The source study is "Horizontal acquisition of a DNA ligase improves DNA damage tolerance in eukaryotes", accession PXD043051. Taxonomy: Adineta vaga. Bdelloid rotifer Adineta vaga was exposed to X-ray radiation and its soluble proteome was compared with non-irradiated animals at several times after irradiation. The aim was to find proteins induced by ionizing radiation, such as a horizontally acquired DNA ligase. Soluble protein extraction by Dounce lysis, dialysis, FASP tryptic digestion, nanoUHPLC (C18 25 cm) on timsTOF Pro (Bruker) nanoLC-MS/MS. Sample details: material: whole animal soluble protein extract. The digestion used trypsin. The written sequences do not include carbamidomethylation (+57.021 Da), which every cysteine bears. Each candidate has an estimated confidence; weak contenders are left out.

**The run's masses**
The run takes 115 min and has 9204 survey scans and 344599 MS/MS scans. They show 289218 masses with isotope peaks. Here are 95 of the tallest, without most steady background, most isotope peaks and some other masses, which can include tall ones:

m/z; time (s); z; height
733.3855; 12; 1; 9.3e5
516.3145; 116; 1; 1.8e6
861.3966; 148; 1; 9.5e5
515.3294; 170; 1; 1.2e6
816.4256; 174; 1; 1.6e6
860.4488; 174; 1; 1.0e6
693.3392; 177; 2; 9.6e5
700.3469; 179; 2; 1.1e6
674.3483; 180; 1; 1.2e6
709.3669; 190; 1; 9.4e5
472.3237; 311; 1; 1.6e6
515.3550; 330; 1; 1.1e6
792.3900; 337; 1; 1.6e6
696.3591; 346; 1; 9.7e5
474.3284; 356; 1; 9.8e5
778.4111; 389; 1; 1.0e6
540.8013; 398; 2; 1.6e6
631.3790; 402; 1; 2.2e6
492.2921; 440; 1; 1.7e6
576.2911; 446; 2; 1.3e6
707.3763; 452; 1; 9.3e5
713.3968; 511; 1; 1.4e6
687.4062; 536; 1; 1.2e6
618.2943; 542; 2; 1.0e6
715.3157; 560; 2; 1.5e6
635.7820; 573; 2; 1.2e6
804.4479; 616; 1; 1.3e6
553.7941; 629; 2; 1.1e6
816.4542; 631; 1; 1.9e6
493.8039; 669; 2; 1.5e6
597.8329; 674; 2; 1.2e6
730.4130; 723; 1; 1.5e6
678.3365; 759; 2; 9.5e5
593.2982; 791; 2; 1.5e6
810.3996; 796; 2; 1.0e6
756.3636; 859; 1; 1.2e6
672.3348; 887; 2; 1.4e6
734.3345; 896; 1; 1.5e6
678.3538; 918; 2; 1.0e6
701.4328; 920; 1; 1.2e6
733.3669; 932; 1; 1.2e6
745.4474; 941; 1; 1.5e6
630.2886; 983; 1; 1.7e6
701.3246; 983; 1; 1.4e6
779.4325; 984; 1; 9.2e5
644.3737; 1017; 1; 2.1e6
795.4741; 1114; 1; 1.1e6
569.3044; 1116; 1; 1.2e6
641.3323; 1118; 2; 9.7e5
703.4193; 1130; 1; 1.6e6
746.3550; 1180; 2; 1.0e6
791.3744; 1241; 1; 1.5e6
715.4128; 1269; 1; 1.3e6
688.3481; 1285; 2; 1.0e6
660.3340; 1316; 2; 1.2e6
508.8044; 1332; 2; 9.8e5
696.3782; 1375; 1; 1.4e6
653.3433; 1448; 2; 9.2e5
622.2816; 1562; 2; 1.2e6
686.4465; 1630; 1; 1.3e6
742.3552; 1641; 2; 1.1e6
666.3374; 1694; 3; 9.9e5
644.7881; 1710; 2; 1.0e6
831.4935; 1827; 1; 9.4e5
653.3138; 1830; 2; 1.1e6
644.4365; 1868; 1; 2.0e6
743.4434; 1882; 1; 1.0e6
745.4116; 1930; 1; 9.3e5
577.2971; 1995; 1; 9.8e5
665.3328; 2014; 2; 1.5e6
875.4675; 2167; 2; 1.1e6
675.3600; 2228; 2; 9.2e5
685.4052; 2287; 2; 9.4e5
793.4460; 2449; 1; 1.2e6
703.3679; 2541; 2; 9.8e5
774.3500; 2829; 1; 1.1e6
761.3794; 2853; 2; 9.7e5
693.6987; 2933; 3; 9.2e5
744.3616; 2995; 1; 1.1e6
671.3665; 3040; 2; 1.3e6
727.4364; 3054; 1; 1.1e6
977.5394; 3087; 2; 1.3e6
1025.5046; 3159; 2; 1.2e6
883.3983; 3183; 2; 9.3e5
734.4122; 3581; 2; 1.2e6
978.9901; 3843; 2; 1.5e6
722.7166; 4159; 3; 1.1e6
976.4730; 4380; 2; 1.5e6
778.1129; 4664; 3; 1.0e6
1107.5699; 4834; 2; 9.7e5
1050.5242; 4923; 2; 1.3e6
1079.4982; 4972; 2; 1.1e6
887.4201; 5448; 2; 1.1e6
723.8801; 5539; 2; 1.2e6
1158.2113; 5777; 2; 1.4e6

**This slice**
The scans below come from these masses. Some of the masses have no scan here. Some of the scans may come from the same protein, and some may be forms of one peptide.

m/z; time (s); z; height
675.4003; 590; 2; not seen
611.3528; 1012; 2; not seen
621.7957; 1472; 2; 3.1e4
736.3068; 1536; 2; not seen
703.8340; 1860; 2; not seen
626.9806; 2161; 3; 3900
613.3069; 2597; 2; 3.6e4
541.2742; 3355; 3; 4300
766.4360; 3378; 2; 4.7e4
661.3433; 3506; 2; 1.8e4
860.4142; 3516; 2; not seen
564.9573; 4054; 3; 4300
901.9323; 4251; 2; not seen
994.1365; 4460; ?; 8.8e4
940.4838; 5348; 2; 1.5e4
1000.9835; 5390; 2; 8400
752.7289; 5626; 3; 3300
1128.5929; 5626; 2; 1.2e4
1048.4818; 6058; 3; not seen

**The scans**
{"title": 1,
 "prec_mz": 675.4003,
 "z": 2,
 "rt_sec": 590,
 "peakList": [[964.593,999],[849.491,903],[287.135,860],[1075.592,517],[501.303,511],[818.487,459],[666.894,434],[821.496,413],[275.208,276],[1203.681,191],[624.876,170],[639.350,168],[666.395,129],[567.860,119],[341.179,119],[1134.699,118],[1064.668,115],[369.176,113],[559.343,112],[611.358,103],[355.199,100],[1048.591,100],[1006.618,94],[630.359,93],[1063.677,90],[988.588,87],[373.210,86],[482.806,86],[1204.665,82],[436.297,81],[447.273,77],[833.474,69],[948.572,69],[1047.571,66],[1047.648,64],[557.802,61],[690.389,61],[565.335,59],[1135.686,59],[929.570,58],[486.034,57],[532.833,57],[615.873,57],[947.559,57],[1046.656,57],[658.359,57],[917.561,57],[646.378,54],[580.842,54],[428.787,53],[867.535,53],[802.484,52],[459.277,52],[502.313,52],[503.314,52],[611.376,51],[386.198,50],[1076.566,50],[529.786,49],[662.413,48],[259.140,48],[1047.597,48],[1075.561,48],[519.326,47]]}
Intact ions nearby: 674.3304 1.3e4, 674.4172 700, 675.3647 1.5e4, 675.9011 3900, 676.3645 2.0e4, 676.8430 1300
Candidates, best first:
  TNAVPRPIPEKK, almost certain
Protein: Transmembrane 9 superfamily member (EDS130_LOCUS27660, A0A814ZPF6, Adineta ricciae)
Peaks accounted for: {"a3": 259.140, "y2": 275.208, "b3": 287.135, "internal PEK": 355.199, "b4-NH3": 369.176, "b4": 386.198, "y8++": 482.806, "y4": 501.303, "b10-NH3++": 529.786, "y10-NH3++": 559.343, "internal PIPEK": 565.335, "y10++": 567.860, "a6": 611.358, "y11-H2O++": 615.873, "y11++": 624.876, "b6": 639.350, "prec-H2O++": 666.395, "prec-NH3++": 666.894, "internal PRPIPE": 690.389, "a8": 821.496, "b8": 849.491, "y7": 867.535, "y8-NH3": 947.559, "y8": 964.593, "a10": 1047.597, "y9": 1063.677, "b10": 1075.592, "y10": 1134.699, "b11": 1203.681}

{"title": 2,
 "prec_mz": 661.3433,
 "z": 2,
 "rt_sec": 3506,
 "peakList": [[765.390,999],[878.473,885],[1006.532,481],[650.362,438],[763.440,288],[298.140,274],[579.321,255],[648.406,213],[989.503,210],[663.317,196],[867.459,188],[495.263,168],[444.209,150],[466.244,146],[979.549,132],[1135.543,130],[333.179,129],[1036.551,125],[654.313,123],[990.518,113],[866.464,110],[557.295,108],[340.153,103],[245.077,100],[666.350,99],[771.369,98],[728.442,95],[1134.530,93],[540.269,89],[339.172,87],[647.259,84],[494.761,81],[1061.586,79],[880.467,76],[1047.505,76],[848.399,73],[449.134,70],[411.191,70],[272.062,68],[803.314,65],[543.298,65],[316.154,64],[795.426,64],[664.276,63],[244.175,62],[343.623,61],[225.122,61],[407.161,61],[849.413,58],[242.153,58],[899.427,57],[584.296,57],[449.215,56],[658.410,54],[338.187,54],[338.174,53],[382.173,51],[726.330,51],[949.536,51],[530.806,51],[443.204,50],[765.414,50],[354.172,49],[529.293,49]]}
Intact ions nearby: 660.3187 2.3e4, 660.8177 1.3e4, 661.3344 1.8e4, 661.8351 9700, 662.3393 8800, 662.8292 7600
Candidates, best first:
  DSIQLDALQYR, almost certain
Protein: Uncharacterized protein (EDS130_LOCUS2559, A0A813PUE4, Adineta ricciae)
Peaks accounted for: {"b3-H2O": 298.140, "b3": 316.154, "y2": 338.187, "b4": 444.209, "y3-NH3": 449.215, "y3": 466.244, "y8-H2O++": 494.761, "y8-NH3++": 495.263, "b5-NH3": 540.269, "b5": 557.295, "y4": 579.321, "y5": 650.362, "b6-H2O": 654.313, "b7-NH3": 726.330, "y6": 765.390, "y7": 878.473, "y8-NH3": 989.503, "y8": 1006.532}

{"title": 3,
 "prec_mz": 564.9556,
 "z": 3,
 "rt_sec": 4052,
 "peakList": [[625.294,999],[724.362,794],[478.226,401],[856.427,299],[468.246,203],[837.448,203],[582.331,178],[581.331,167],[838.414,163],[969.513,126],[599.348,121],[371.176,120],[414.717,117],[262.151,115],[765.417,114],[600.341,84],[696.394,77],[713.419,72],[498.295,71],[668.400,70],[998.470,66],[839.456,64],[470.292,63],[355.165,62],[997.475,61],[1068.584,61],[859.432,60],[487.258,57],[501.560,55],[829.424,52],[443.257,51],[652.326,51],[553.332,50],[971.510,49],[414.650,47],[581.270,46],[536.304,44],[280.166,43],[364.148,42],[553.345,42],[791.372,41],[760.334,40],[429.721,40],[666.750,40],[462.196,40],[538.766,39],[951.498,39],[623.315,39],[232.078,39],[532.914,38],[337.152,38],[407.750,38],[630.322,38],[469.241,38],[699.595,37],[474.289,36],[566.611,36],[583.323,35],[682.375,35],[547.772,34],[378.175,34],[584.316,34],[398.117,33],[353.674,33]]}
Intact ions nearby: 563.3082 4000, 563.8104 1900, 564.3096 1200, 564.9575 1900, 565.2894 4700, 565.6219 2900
Candidates, best first:
  EKS[Formyl]LLPCIVFTDSR, more likely than not
  [Formyl]-EKSLLPCIVFTDSR, less likely
The site of the modification is ambiguous.
Protein: Uncharacterized protein (EDS130_LOCUS2559, A0A813PUE4, Adineta ricciae)
Peaks accounted for under the best match: {"y2": 262.151, "y6-H2O++": 353.674, "b3-H2O": 355.165, "internal FTD": 364.148, "internal LPC": 371.176, "b4-H2O": 468.246, "y4": 478.226, "y9-H2O++": 538.766, "y9++": 547.772, "b5-H2O": 581.331, "b5": 599.348, "y5": 625.294, "a6": 668.400, "b6": 696.394, "y6": 724.362, "y7": 837.448, "b7-H2O": 838.414, "b7": 856.427, "b8-H2O": 951.498, "b8": 969.513, "y8": 997.475, "b9": 1068.584}

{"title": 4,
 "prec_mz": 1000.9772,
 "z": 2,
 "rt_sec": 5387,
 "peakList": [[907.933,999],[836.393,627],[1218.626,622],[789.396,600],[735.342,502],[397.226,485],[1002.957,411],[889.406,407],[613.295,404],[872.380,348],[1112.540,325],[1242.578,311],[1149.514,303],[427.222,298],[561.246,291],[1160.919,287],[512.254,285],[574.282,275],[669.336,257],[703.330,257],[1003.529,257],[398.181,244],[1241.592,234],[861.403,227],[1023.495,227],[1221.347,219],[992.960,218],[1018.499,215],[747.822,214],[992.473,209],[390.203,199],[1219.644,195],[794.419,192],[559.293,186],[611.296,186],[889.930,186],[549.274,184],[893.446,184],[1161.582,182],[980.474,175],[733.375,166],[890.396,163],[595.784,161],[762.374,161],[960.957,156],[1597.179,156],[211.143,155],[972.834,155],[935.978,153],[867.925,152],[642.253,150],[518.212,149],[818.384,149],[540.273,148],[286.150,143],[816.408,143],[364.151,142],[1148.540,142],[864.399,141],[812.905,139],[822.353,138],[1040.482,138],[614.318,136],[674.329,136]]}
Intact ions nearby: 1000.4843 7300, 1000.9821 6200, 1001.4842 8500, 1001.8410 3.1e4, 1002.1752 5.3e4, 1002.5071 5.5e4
Candidates, best first:
  WPIDTFEIYTTCLADR, almost certain
Protein: a variant or close relative of GDP-Man:Man(1)GlcNAc(2)-PP-Dol alpha-1,3-mannosyltransferase (JYZ213_LOCUS23746, A0A814S7X0, Adineta steineri)
Peaks accounted for: {"internal DTF": 364.151, "internal FEI": 390.203, "b3": 397.226, "internal PIDT": 427.222, "b4": 512.254, "b5": 613.295, "internal PIDTFE": 703.330, "y6": 735.342, "y7-H2O": 818.384, "y7": 836.393, "b7": 889.406, "y15++": 907.933, "prec-NH3++": 992.473, "y9": 1112.540, "y10": 1241.592}

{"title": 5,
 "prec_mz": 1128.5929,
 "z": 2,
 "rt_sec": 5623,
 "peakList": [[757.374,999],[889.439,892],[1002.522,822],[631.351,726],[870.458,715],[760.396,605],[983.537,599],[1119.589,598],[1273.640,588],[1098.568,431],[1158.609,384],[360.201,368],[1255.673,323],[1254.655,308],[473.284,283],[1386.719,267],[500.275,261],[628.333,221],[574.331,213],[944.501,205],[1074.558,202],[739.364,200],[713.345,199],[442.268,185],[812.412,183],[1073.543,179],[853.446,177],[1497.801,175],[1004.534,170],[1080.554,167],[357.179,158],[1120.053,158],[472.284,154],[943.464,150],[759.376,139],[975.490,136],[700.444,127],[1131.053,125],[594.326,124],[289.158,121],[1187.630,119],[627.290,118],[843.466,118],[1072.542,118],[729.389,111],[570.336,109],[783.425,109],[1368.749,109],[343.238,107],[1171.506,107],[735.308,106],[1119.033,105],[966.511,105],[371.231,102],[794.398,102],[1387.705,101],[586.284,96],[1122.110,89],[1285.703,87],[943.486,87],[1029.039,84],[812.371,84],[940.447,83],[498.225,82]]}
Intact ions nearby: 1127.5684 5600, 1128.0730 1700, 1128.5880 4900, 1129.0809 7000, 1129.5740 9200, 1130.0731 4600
Candidates, best first: no reliable match

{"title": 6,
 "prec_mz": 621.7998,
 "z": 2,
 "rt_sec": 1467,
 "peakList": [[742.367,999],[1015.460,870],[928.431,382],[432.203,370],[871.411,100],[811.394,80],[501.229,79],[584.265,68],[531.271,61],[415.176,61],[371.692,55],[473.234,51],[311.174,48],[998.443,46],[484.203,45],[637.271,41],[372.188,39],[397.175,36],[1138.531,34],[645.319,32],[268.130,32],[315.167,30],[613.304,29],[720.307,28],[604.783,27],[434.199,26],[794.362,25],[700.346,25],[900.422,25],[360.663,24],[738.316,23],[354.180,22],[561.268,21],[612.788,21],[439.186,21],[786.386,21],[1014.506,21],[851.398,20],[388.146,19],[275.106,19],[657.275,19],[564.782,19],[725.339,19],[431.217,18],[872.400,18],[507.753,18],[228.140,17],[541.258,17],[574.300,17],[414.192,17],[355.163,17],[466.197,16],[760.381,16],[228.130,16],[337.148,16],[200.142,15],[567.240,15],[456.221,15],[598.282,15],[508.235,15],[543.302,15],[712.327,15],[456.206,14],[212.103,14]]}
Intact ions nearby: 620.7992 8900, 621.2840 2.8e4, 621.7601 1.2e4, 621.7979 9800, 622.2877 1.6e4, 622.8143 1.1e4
Candidates, best first:
  NISGEPNVPCR, almost certain
Protein: Transmembrane 9 superfamily member (EDS130_LOCUS27660, A0A814ZPF6, Adineta ricciae)
Peaks accounted for: {"a2": 200.142, "internal PN": 212.103, "b3": 315.167, "b4-H2O": 354.180, "b4-NH3": 355.163, "y6++": 371.692, "b4": 372.188, "y3-H2O": 414.192, "y3-NH3": 415.176, "y3": 432.203, "y8-NH3++": 456.206, "a5": 473.234, "b5-NH3": 484.203, "b5": 501.229, "y9++": 508.235, "y4": 531.271, "y10++": 564.782, "b6": 598.282, "prec-H2O++": 612.788, "y5": 645.319, "b7": 712.327, "y6-NH3": 725.339, "y6": 742.367, "b8-NH3": 794.362, "b8": 811.394, "y7": 871.411, "y8": 928.431, "y9-NH3": 998.443, "y9": 1015.460}

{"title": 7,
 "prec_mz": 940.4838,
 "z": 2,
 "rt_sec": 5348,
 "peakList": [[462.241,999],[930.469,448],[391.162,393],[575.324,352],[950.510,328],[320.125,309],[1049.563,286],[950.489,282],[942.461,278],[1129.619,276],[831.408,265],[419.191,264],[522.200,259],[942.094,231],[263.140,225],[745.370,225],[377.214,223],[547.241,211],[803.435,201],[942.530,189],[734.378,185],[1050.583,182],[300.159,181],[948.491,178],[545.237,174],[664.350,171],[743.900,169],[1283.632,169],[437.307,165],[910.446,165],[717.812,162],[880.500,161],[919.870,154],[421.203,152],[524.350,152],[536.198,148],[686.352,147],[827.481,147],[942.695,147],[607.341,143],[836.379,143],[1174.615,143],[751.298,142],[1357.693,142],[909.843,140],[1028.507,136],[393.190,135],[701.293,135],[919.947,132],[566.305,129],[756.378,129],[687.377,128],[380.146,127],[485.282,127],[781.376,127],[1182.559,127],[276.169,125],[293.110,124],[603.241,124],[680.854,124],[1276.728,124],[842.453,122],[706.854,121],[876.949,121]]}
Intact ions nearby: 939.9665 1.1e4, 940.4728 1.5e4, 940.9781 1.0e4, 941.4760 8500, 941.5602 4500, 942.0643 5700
Candidates, best first:
  GFDVQGNIVFIDIPMSK, almost certain
Protein: a variant or close relative of Uncharacterized protein (EDS130_LOCUS2559, A0A813PUE4, Adineta ricciae)
Peaks accounted for: {"b3": 320.125, "b4": 419.191, "y4": 462.241, "b5": 547.241, "y5": 575.324, "b7-NH3": 701.293, "y7": 803.435, "b8": 831.408, "b9": 930.469, "y8": 950.510, "y9": 1049.563}

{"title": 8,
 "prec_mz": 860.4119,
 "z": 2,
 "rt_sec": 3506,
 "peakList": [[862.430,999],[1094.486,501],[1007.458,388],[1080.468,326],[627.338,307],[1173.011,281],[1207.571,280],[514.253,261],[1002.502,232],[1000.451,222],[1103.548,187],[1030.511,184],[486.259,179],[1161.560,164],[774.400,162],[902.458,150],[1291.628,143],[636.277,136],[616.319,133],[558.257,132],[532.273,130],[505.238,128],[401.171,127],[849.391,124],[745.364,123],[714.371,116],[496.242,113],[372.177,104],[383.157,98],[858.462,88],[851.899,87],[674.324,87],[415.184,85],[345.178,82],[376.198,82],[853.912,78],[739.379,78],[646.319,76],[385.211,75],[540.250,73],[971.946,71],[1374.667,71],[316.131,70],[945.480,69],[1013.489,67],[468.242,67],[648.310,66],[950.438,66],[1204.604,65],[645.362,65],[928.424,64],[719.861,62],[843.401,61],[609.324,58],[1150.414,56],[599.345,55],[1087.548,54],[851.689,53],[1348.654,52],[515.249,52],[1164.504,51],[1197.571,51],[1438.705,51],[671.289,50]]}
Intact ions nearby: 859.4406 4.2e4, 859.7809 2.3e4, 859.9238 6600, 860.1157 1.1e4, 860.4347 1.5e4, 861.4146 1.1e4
Candidates, best first:
  EIEWMQQELEQQK isolated at M+1, almost certain
Protein: GDP-Man:Man(1)GlcNAc(2)-PP-Dol alpha-1,3-mannosyltransferase (JYZ213_LOCUS23746, A0A814S7X0, Adineta steineri)
Peaks accounted for: {"b3": 372.177, "y4-NH3": 515.249, "y4": 532.273, "b4-H2O": 540.250, "b4": 558.257, "y5": 645.362, "b5-H2O": 671.289, "y10++": 674.324, "y6": 774.400, "y7": 902.458, "y8-NH3": 1013.489, "y8": 1030.511, "y9": 1161.560}

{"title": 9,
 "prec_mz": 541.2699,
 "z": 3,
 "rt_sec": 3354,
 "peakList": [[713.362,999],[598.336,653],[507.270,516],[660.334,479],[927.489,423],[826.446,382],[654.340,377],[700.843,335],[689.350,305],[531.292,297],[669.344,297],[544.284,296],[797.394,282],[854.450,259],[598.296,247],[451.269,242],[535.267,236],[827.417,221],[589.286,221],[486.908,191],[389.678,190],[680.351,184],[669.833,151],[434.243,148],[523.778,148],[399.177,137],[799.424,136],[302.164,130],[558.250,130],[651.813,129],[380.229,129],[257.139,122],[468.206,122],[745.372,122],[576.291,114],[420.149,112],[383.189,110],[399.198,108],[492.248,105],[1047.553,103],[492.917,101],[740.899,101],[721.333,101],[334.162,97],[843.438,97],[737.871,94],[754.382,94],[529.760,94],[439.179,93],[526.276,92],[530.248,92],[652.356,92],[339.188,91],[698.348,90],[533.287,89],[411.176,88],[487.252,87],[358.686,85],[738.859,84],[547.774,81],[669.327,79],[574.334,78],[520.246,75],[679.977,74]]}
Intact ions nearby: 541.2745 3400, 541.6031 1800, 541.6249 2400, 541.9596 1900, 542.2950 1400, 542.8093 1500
Candidates, best first:
  FHCLHTLDFLYR, almost certain
Protein: Uncharacterized protein (EDS130_LOCUS2559, A0A813PUE4, Adineta ricciae)
Peaks accounted for: {"a2": 257.139, "b6-H2O++": 389.678, "y3-NH3": 434.243, "y3": 451.269, "y11+++": 492.248, "y8-H2O++": 523.778, "prec-H2O+++": 535.267, "b4": 558.250, "y4": 598.336, "y10-H2O++": 660.334, "y10++": 669.344, "y5": 713.362, "y11++": 737.871, "y6": 826.446, "y7": 927.489}

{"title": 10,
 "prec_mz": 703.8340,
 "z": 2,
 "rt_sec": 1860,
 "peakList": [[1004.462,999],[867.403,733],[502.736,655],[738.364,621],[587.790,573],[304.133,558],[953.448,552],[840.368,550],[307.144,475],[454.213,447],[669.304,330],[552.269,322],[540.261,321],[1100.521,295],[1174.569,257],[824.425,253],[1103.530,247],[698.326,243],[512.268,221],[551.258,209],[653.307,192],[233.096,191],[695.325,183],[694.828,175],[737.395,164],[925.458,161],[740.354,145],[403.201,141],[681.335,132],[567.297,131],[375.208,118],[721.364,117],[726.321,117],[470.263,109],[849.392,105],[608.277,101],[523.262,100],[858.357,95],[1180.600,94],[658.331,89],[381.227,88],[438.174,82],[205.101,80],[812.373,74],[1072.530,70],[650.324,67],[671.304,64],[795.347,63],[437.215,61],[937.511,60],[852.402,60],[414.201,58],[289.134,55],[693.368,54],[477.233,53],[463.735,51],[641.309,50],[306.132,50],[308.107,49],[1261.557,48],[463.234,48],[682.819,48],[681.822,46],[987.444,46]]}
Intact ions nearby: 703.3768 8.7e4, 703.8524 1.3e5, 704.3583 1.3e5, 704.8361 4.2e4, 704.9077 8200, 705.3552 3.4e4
Candidates, best first: no reliable match
Seems to contain ions of: ILDQISPSTAPHK (2+, m/z 703.89): y3 381.227, b4 470.263, y7 737.395, y8 824.425, y9 937.511, y11 1180.600

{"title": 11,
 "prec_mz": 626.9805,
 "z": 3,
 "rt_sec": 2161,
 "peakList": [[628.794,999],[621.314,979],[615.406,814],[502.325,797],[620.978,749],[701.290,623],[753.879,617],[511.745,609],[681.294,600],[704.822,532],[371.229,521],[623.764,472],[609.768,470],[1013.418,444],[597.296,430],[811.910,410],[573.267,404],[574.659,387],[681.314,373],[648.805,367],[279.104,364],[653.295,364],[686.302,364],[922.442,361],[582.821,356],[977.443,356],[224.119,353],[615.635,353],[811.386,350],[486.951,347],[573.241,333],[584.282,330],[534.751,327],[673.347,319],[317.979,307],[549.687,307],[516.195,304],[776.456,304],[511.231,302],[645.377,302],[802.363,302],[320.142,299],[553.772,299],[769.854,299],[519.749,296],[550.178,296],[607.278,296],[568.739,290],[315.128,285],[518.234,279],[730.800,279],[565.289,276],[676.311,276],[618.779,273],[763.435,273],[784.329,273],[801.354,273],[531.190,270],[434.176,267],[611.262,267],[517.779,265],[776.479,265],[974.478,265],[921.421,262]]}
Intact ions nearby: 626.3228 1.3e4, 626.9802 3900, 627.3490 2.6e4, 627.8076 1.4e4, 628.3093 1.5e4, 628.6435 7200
Candidates, best first:
  EKDYYEGQNHIIELK, about even
Protein: GDP-Man:Man(1)GlcNAc(2)-PP-Dol alpha-1,3-mannosyltransferase (JYZ213_LOCUS23746, A0A814S7X0, Adineta steineri), if the peptide is right
Peaks accounted for: {"internal EGQ": 315.128, "y3-H2O": 371.229, "b7-H2O++": 434.176, "y4": 502.325, "y9-NH3++": 517.779, "y5": 615.406, "prec-H2O+++": 620.978, "prec-H2O+++ isotope": 621.314, "b10-H2O++": 623.764, "b5-H2O": 681.294, "y12++": 753.879, "b13-H2O++": 801.354, "y13++": 811.386, "b8": 1013.418}

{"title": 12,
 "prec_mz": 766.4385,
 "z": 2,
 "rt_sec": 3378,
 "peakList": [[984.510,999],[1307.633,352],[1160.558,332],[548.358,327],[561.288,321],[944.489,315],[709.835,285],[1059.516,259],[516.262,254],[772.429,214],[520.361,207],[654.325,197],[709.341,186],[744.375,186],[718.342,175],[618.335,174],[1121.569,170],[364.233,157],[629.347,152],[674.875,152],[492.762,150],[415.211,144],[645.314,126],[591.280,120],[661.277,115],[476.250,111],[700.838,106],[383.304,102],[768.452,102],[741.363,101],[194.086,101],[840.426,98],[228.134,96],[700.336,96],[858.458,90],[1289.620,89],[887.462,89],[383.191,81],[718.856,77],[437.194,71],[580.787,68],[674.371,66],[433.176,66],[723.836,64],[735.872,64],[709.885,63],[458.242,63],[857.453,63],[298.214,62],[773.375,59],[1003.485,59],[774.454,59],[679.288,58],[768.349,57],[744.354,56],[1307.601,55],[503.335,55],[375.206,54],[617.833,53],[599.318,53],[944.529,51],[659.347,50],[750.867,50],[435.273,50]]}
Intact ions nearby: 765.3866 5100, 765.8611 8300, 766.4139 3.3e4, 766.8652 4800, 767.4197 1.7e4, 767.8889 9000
Candidates, best first:
  IAILHPDLGLGGAER, about even
  IAILHPDLGIGGAER, about even
The sequence fits with Ile and with Leu.
Protein: GDP-Man:Man(1)GlcNAc(2)-PP-Dol alpha-1,3-mannosyltransferase (JYZ213_LOCUS23746, A0A814S7X0, Adineta steineri)
Peaks accounted for under the best match: {"internal GLG": 228.134, "b3": 298.214, "internal ILH": 364.233, "y3": 375.206, "internal PDLG": 383.191, "internal AILH": 435.273, "y10++": 492.762, "a5": 520.361, "b5": 548.358, "y11++": 561.288, "y12++": 617.833, "y7": 659.347, "y13++": 674.371, "y14++": 709.885, "y8": 772.429, "y9": 887.462, "y10": 984.510, "y11": 1121.569}

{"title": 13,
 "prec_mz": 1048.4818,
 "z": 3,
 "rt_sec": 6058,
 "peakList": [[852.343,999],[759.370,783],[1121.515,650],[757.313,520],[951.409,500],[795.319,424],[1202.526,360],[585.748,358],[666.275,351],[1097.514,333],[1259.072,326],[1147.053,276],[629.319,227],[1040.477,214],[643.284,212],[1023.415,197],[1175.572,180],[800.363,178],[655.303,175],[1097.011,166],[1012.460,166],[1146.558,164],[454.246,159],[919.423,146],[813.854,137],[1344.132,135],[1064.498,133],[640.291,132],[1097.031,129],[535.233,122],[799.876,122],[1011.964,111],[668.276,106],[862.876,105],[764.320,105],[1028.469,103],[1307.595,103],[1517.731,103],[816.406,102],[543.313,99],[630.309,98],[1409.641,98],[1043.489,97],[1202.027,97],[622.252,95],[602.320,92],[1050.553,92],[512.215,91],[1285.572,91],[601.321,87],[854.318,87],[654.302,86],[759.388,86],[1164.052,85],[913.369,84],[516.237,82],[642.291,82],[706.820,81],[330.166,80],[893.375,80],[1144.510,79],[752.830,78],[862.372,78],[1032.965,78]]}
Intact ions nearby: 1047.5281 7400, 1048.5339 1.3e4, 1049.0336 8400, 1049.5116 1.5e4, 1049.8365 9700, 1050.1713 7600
Candidates, best first:
  NHYWYQMFIDDLPIWGIVGEMDESGK, almost certain
Protein: Transmembrane 9 superfamily member (EDS130_LOCUS27660, A0A814ZPF6, Adineta ricciae)
Peaks accounted for: {"internal PIWG": 454.246, "b7++": 512.215, "y5": 535.233, "b8++": 585.748, "b9++": 642.291, "y12++": 654.302, "y6": 666.275, "b11++": 757.313, "y14++": 759.370, "b5": 764.320, "y7": 795.319, "b12++": 813.854, "y8": 852.343, "b13++": 862.372, "b13++ isotope": 862.876, "y9": 951.409, "b15++": 1011.964, "b15++ isotope": 1012.460, "b7": 1023.415, "b16++": 1040.477, "y10": 1064.498, "b17++": 1097.011, "b17++ isotope": 1097.514, "y11": 1121.515, "b18++": 1146.558, "b18++ isotope": 1147.053, "y12": 1307.595, "y14": 1517.731}

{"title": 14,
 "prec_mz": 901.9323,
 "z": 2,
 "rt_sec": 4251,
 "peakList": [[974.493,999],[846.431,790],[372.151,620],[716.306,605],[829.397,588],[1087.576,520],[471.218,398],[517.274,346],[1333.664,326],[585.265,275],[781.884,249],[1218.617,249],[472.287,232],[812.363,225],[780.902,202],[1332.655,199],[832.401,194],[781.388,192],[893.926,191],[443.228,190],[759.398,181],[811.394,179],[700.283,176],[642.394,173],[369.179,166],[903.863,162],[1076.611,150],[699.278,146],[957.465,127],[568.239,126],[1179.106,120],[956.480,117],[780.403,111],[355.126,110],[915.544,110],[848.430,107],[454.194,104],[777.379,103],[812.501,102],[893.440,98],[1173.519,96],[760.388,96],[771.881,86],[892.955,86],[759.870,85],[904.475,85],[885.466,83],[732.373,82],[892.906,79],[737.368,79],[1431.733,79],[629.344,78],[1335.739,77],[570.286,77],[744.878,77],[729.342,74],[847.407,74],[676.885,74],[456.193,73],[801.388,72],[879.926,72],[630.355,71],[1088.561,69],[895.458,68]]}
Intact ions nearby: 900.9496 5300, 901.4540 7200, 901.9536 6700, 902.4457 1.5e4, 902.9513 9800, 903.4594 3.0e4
Candidates, best first:
  DQQVNMIQSEINDLR, highly likely
Protein: GDP-Man:Man(1)GlcNAc(2)-PP-Dol alpha-1,3-mannosyltransferase (JYZ213_LOCUS23746, A0A814S7X0, Adineta steineri)
Peaks accounted for: {"b3-NH3": 355.126, "b3": 372.151, "a4": 443.228, "b4-NH3": 454.194, "b4": 471.218, "y4": 517.274, "b5-NH3": 568.239, "b5": 585.265, "y5": 630.355, "b6-NH3": 699.278, "b6": 716.306, "y6": 759.398, "y13-NH3++": 771.881, "y13++": 780.403, "y13++ isotope": 780.902, "b7-NH3": 812.363, "b7": 829.397, "y7": 846.431, "prec-NH3++": 893.440, "y8-H2O": 956.480, "b8": 957.465, "y8": 974.493, "y9": 1087.576, "b10": 1173.519, "y10": 1218.617, "y11": 1332.655, "y12": 1431.733}
Probably mixed in: INDQWAYTAVGIPVTR (2+, m/z 902.48): y4 472.287, y6 642.394, y8 812.501, y10 1076.611

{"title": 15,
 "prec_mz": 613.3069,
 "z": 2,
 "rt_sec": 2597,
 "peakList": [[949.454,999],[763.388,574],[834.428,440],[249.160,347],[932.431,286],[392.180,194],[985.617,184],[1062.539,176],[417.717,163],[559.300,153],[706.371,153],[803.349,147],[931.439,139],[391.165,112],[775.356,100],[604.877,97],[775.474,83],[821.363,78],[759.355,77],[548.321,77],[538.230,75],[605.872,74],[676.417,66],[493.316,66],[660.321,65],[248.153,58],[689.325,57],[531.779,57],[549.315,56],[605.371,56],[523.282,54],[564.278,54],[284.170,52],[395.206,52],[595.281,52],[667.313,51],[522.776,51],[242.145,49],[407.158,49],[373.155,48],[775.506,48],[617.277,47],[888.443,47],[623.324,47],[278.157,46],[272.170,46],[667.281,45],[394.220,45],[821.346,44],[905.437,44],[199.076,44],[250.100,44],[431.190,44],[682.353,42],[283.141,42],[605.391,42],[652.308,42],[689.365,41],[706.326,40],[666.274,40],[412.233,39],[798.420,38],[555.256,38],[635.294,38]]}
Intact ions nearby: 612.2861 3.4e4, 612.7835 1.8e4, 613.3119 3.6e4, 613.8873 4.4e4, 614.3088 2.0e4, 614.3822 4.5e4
Candidates, best first:
  YLDAGFFQHK, almost certain
Protein: a variant or close relative of Transmembrane 9 superfamily member (EDS130_LOCUS27660, A0A814ZPF6, Adineta ricciae)
Peaks accounted for: {"a2": 249.160, "y2": 284.170, "internal DAGF": 391.165, "b3": 392.180, "y3-H2O": 394.220, "y3-NH3": 395.206, "y3": 412.233, "y7++": 417.717, "y9-H2O++": 522.776, "y9-H2O++ isotope": 523.282, "y9++": 531.779, "y4": 559.300, "b6": 667.313, "y5": 706.371, "y6": 763.388, "y7": 834.428, "y8-H2O": 931.439, "y8-NH3": 932.431, "y8": 949.454, "y9": 1062.539}

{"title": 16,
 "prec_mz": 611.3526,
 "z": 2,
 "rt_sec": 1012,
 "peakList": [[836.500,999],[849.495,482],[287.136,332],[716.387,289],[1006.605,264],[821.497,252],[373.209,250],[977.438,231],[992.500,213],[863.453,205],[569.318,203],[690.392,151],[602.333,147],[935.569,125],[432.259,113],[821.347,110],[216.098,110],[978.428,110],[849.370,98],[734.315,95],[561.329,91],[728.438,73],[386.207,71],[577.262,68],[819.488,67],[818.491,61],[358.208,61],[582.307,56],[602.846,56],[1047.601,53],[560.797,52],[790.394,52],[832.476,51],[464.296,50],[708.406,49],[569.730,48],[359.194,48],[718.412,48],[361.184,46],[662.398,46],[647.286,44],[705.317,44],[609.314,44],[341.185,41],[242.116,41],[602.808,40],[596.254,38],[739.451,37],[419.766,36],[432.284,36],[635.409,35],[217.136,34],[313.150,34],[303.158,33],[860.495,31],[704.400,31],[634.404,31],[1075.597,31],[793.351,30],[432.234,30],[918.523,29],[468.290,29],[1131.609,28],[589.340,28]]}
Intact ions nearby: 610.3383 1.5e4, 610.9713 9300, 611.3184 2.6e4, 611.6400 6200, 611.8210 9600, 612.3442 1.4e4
Compared with scan 1, the neutral mass is about 128.10 Da lighter. Recurring here: that scan's b3, b4, b8 and b10. Moved by the same mass: scan 1's y4 to 373.209 (y3 here), y7 to 739.451 (y6 here), y8 to 836.500 (y7 here), y9 to 935.569 (y8 here), y10 to 1006.605 (y9 here).
Candidates, best first:
  TNAVPRPIPEK, almost certain
Protein: Transmembrane 9 superfamily member (EDS130_LOCUS27660, A0A814ZPF6, Adineta ricciae)
Peaks accounted for: {"b2": 216.098, "b3": 287.136, "a4": 358.208, "y3": 373.209, "b4": 386.207, "internal PRPI": 464.296, "y8++": 468.290, "prec-NH3++": 602.846, "internal PRPIPE": 690.392, "y6": 739.451, "y7-H2O": 818.491, "a8": 821.497, "b8-NH3": 832.476, "y7": 836.500, "b8": 849.495, "y8": 935.569, "y9": 1006.605, "a10": 1047.601, "b10": 1075.597}

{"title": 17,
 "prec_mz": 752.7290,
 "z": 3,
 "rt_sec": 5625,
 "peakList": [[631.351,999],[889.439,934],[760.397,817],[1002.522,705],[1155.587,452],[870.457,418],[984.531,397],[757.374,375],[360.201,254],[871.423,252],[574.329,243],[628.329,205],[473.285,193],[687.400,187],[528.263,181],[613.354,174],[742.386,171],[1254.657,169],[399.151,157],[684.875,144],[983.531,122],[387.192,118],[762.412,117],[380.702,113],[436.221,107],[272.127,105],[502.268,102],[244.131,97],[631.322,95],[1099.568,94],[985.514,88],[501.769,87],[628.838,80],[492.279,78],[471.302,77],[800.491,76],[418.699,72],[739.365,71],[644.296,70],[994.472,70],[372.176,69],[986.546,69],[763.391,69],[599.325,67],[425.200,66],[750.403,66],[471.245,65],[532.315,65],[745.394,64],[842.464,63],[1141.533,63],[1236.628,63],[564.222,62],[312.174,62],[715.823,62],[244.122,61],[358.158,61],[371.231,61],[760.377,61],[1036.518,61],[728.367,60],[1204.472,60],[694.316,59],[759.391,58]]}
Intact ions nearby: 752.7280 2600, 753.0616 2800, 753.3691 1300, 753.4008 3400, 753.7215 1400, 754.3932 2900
Candidates, best first: no reliable match

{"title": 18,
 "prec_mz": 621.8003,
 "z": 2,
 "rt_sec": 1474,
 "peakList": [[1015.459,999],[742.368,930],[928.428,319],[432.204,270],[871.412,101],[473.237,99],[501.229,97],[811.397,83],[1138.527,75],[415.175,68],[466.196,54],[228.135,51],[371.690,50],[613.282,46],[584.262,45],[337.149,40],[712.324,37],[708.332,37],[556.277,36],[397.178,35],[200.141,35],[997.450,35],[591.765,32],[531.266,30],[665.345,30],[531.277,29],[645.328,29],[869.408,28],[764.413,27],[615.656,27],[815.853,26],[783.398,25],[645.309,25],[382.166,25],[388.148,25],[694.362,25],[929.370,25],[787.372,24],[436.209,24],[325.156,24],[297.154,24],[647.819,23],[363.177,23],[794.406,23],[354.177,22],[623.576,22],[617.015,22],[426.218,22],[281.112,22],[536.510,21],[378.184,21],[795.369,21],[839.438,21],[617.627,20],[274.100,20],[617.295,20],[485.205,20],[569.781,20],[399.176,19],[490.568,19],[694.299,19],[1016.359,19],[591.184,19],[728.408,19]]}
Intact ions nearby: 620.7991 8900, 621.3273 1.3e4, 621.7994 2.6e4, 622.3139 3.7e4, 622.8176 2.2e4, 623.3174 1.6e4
The same precursor as scan 6 and at about the same time. Recurring here: that scan's y3, y4, y5, y6, y6++, y7, y8 and y9.
Candidates, best first:
  NISGEPNVPCR, almost certain
Protein: Transmembrane 9 superfamily member (EDS130_LOCUS27660, A0A814ZPF6, Adineta ricciae)
Peaks accounted for: {"a2": 200.141, "b2": 228.135, "b3-H2O": 297.154, "b4-H2O": 354.177, "y6-NH3++": 363.177, "y6++": 371.690, "y3-NH3": 415.175, "y3": 432.204, "y7++": 436.209, "a5": 473.237, "b5": 501.229, "y4": 531.266, "prec-NH3++": 613.282, "y5": 645.309, "b7": 712.324, "y6": 742.368, "a8": 783.398, "b8": 811.397, "y7": 871.412, "y8": 928.428, "y9-H2O": 997.450, "y9": 1015.459}

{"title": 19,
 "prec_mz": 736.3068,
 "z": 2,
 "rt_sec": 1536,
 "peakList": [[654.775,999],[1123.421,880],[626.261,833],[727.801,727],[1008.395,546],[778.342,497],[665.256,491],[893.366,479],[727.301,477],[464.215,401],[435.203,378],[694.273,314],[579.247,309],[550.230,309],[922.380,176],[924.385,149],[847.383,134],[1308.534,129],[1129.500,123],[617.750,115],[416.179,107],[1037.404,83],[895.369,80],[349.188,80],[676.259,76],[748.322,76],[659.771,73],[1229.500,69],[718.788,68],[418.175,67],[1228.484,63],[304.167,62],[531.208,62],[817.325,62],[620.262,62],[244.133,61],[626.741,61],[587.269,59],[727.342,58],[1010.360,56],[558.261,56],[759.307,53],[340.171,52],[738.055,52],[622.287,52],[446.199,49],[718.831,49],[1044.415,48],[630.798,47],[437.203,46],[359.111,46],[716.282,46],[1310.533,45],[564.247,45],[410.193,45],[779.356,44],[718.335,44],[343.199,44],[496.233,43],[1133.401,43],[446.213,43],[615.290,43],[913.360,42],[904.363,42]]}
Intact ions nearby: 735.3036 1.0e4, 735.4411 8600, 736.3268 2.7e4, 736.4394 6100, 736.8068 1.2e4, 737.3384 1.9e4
Candidates, best first:
  YGKDDDLDDMER, almost certain
Protein: Transmembrane 9 superfamily member (EDS130_LOCUS27660, A0A814ZPF6, Adineta ricciae)
Peaks accounted for: {"b3": 349.188, "internal GKDD": 416.179, "y3-NH3": 418.175, "y3": 435.203, "b4-H2O": 446.199, "b4": 464.215, "y4": 550.230, "b5": 579.247, "y10-NH3++": 617.750, "y10++": 626.261, "y11++": 654.775, "y5": 665.256, "b6-H2O": 676.259, "b6": 694.273, "prec-H2O++": 727.301, "prec-H2O++ isotope": 727.801, "y6": 778.342, "y7": 893.366, "b8-H2O": 904.363, "b8": 922.380, "y8": 1008.395, "b9": 1037.404, "y9": 1123.421, "y11": 1308.534}

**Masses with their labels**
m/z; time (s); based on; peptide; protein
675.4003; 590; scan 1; TNAVPRPIPEKK; Transmembrane 9 superfamily member (A0A814ZPF6)
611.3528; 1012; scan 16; TNAVPRPIPEK; Transmembrane 9 superfamily member (A0A814ZPF6)
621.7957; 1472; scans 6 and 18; NISGEPNVPCR; Transmembrane 9 superfamily member (A0A814ZPF6)
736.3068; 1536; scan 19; YGKDDDLDDMER; Transmembrane 9 superfamily member (A0A814ZPF6)
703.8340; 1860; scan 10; unassigned; -
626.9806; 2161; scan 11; EKDYYEGQNHIIELK (uncertain); GDP-Man:Man(1)GlcNAc(2)-PP-Dol alpha-1,3-mannosyltransferase (A0A814S7X0), if the peptide is right
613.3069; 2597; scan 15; YLDAGFFQHK; a variant or close relative of Transmembrane 9 superfamily member (A0A814ZPF6)
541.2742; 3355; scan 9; FHCLHTLDFLYR; Uncharacterized protein (A0A813PUE4)
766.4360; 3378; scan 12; IAILHPDLGLGGAER (I or L uncertain); GDP-Man:Man(1)GlcNAc(2)-PP-Dol alpha-1,3-mannosyltransferase (A0A814S7X0)
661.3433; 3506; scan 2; DSIQLDALQYR; Uncharacterized protein (A0A813PUE4)
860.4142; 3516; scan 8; EIEWMQQELEQQK isolated at M+1; GDP-Man:Man(1)GlcNAc(2)-PP-Dol alpha-1,3-mannosyltransferase (A0A814S7X0)
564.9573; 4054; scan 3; EKS[Formyl]LLPCIVFTDSR (site uncertain); Uncharacterized protein (A0A813PUE4)
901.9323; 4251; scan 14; DQQVNMIQSEINDLR; GDP-Man:Man(1)GlcNAc(2)-PP-Dol alpha-1,3-mannosyltransferase (A0A814S7X0)
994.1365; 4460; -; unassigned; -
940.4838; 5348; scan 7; GFDVQGNIVFIDIPMSK; a variant or close relative of Uncharacterized protein (A0A813PUE4)
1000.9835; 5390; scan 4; WPIDTFEIYTTCLADR; a variant or close relative of GDP-Man:Man(1)GlcNAc(2)-PP-Dol alpha-1,3-mannosyltransferase (A0A814S7X0)
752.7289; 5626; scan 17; unassigned; -
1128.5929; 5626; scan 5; unassigned; -
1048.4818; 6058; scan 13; NHYWYQMFIDDLPIWGIVGEMDESGK; Transmembrane 9 superfamily member (A0A814ZPF6)

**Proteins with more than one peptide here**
- Scans 1, 6, 13, 15, 16, 18 and 19: 6 peptides of Transmembrane 9 superfamily member (EDS130_LOCUS27660, A0A814ZPF6, Adineta ricciae) or of its close relatives.
- Scans 2, 3, 7 and 9: 4 peptides of Uncharacterized protein (EDS130_LOCUS2559, A0A813PUE4, Adineta ricciae) or of its close relatives.
- Scans 4, 8, 12 and 14: 4 peptides of GDP-Man:Man(1)GlcNAc(2)-PP-Dol alpha-1,3-mannosyltransferase (JYZ213_LOCUS23746, A0A814S7X0, Adineta steineri) or of its close relatives. Scan 11 may belong here too.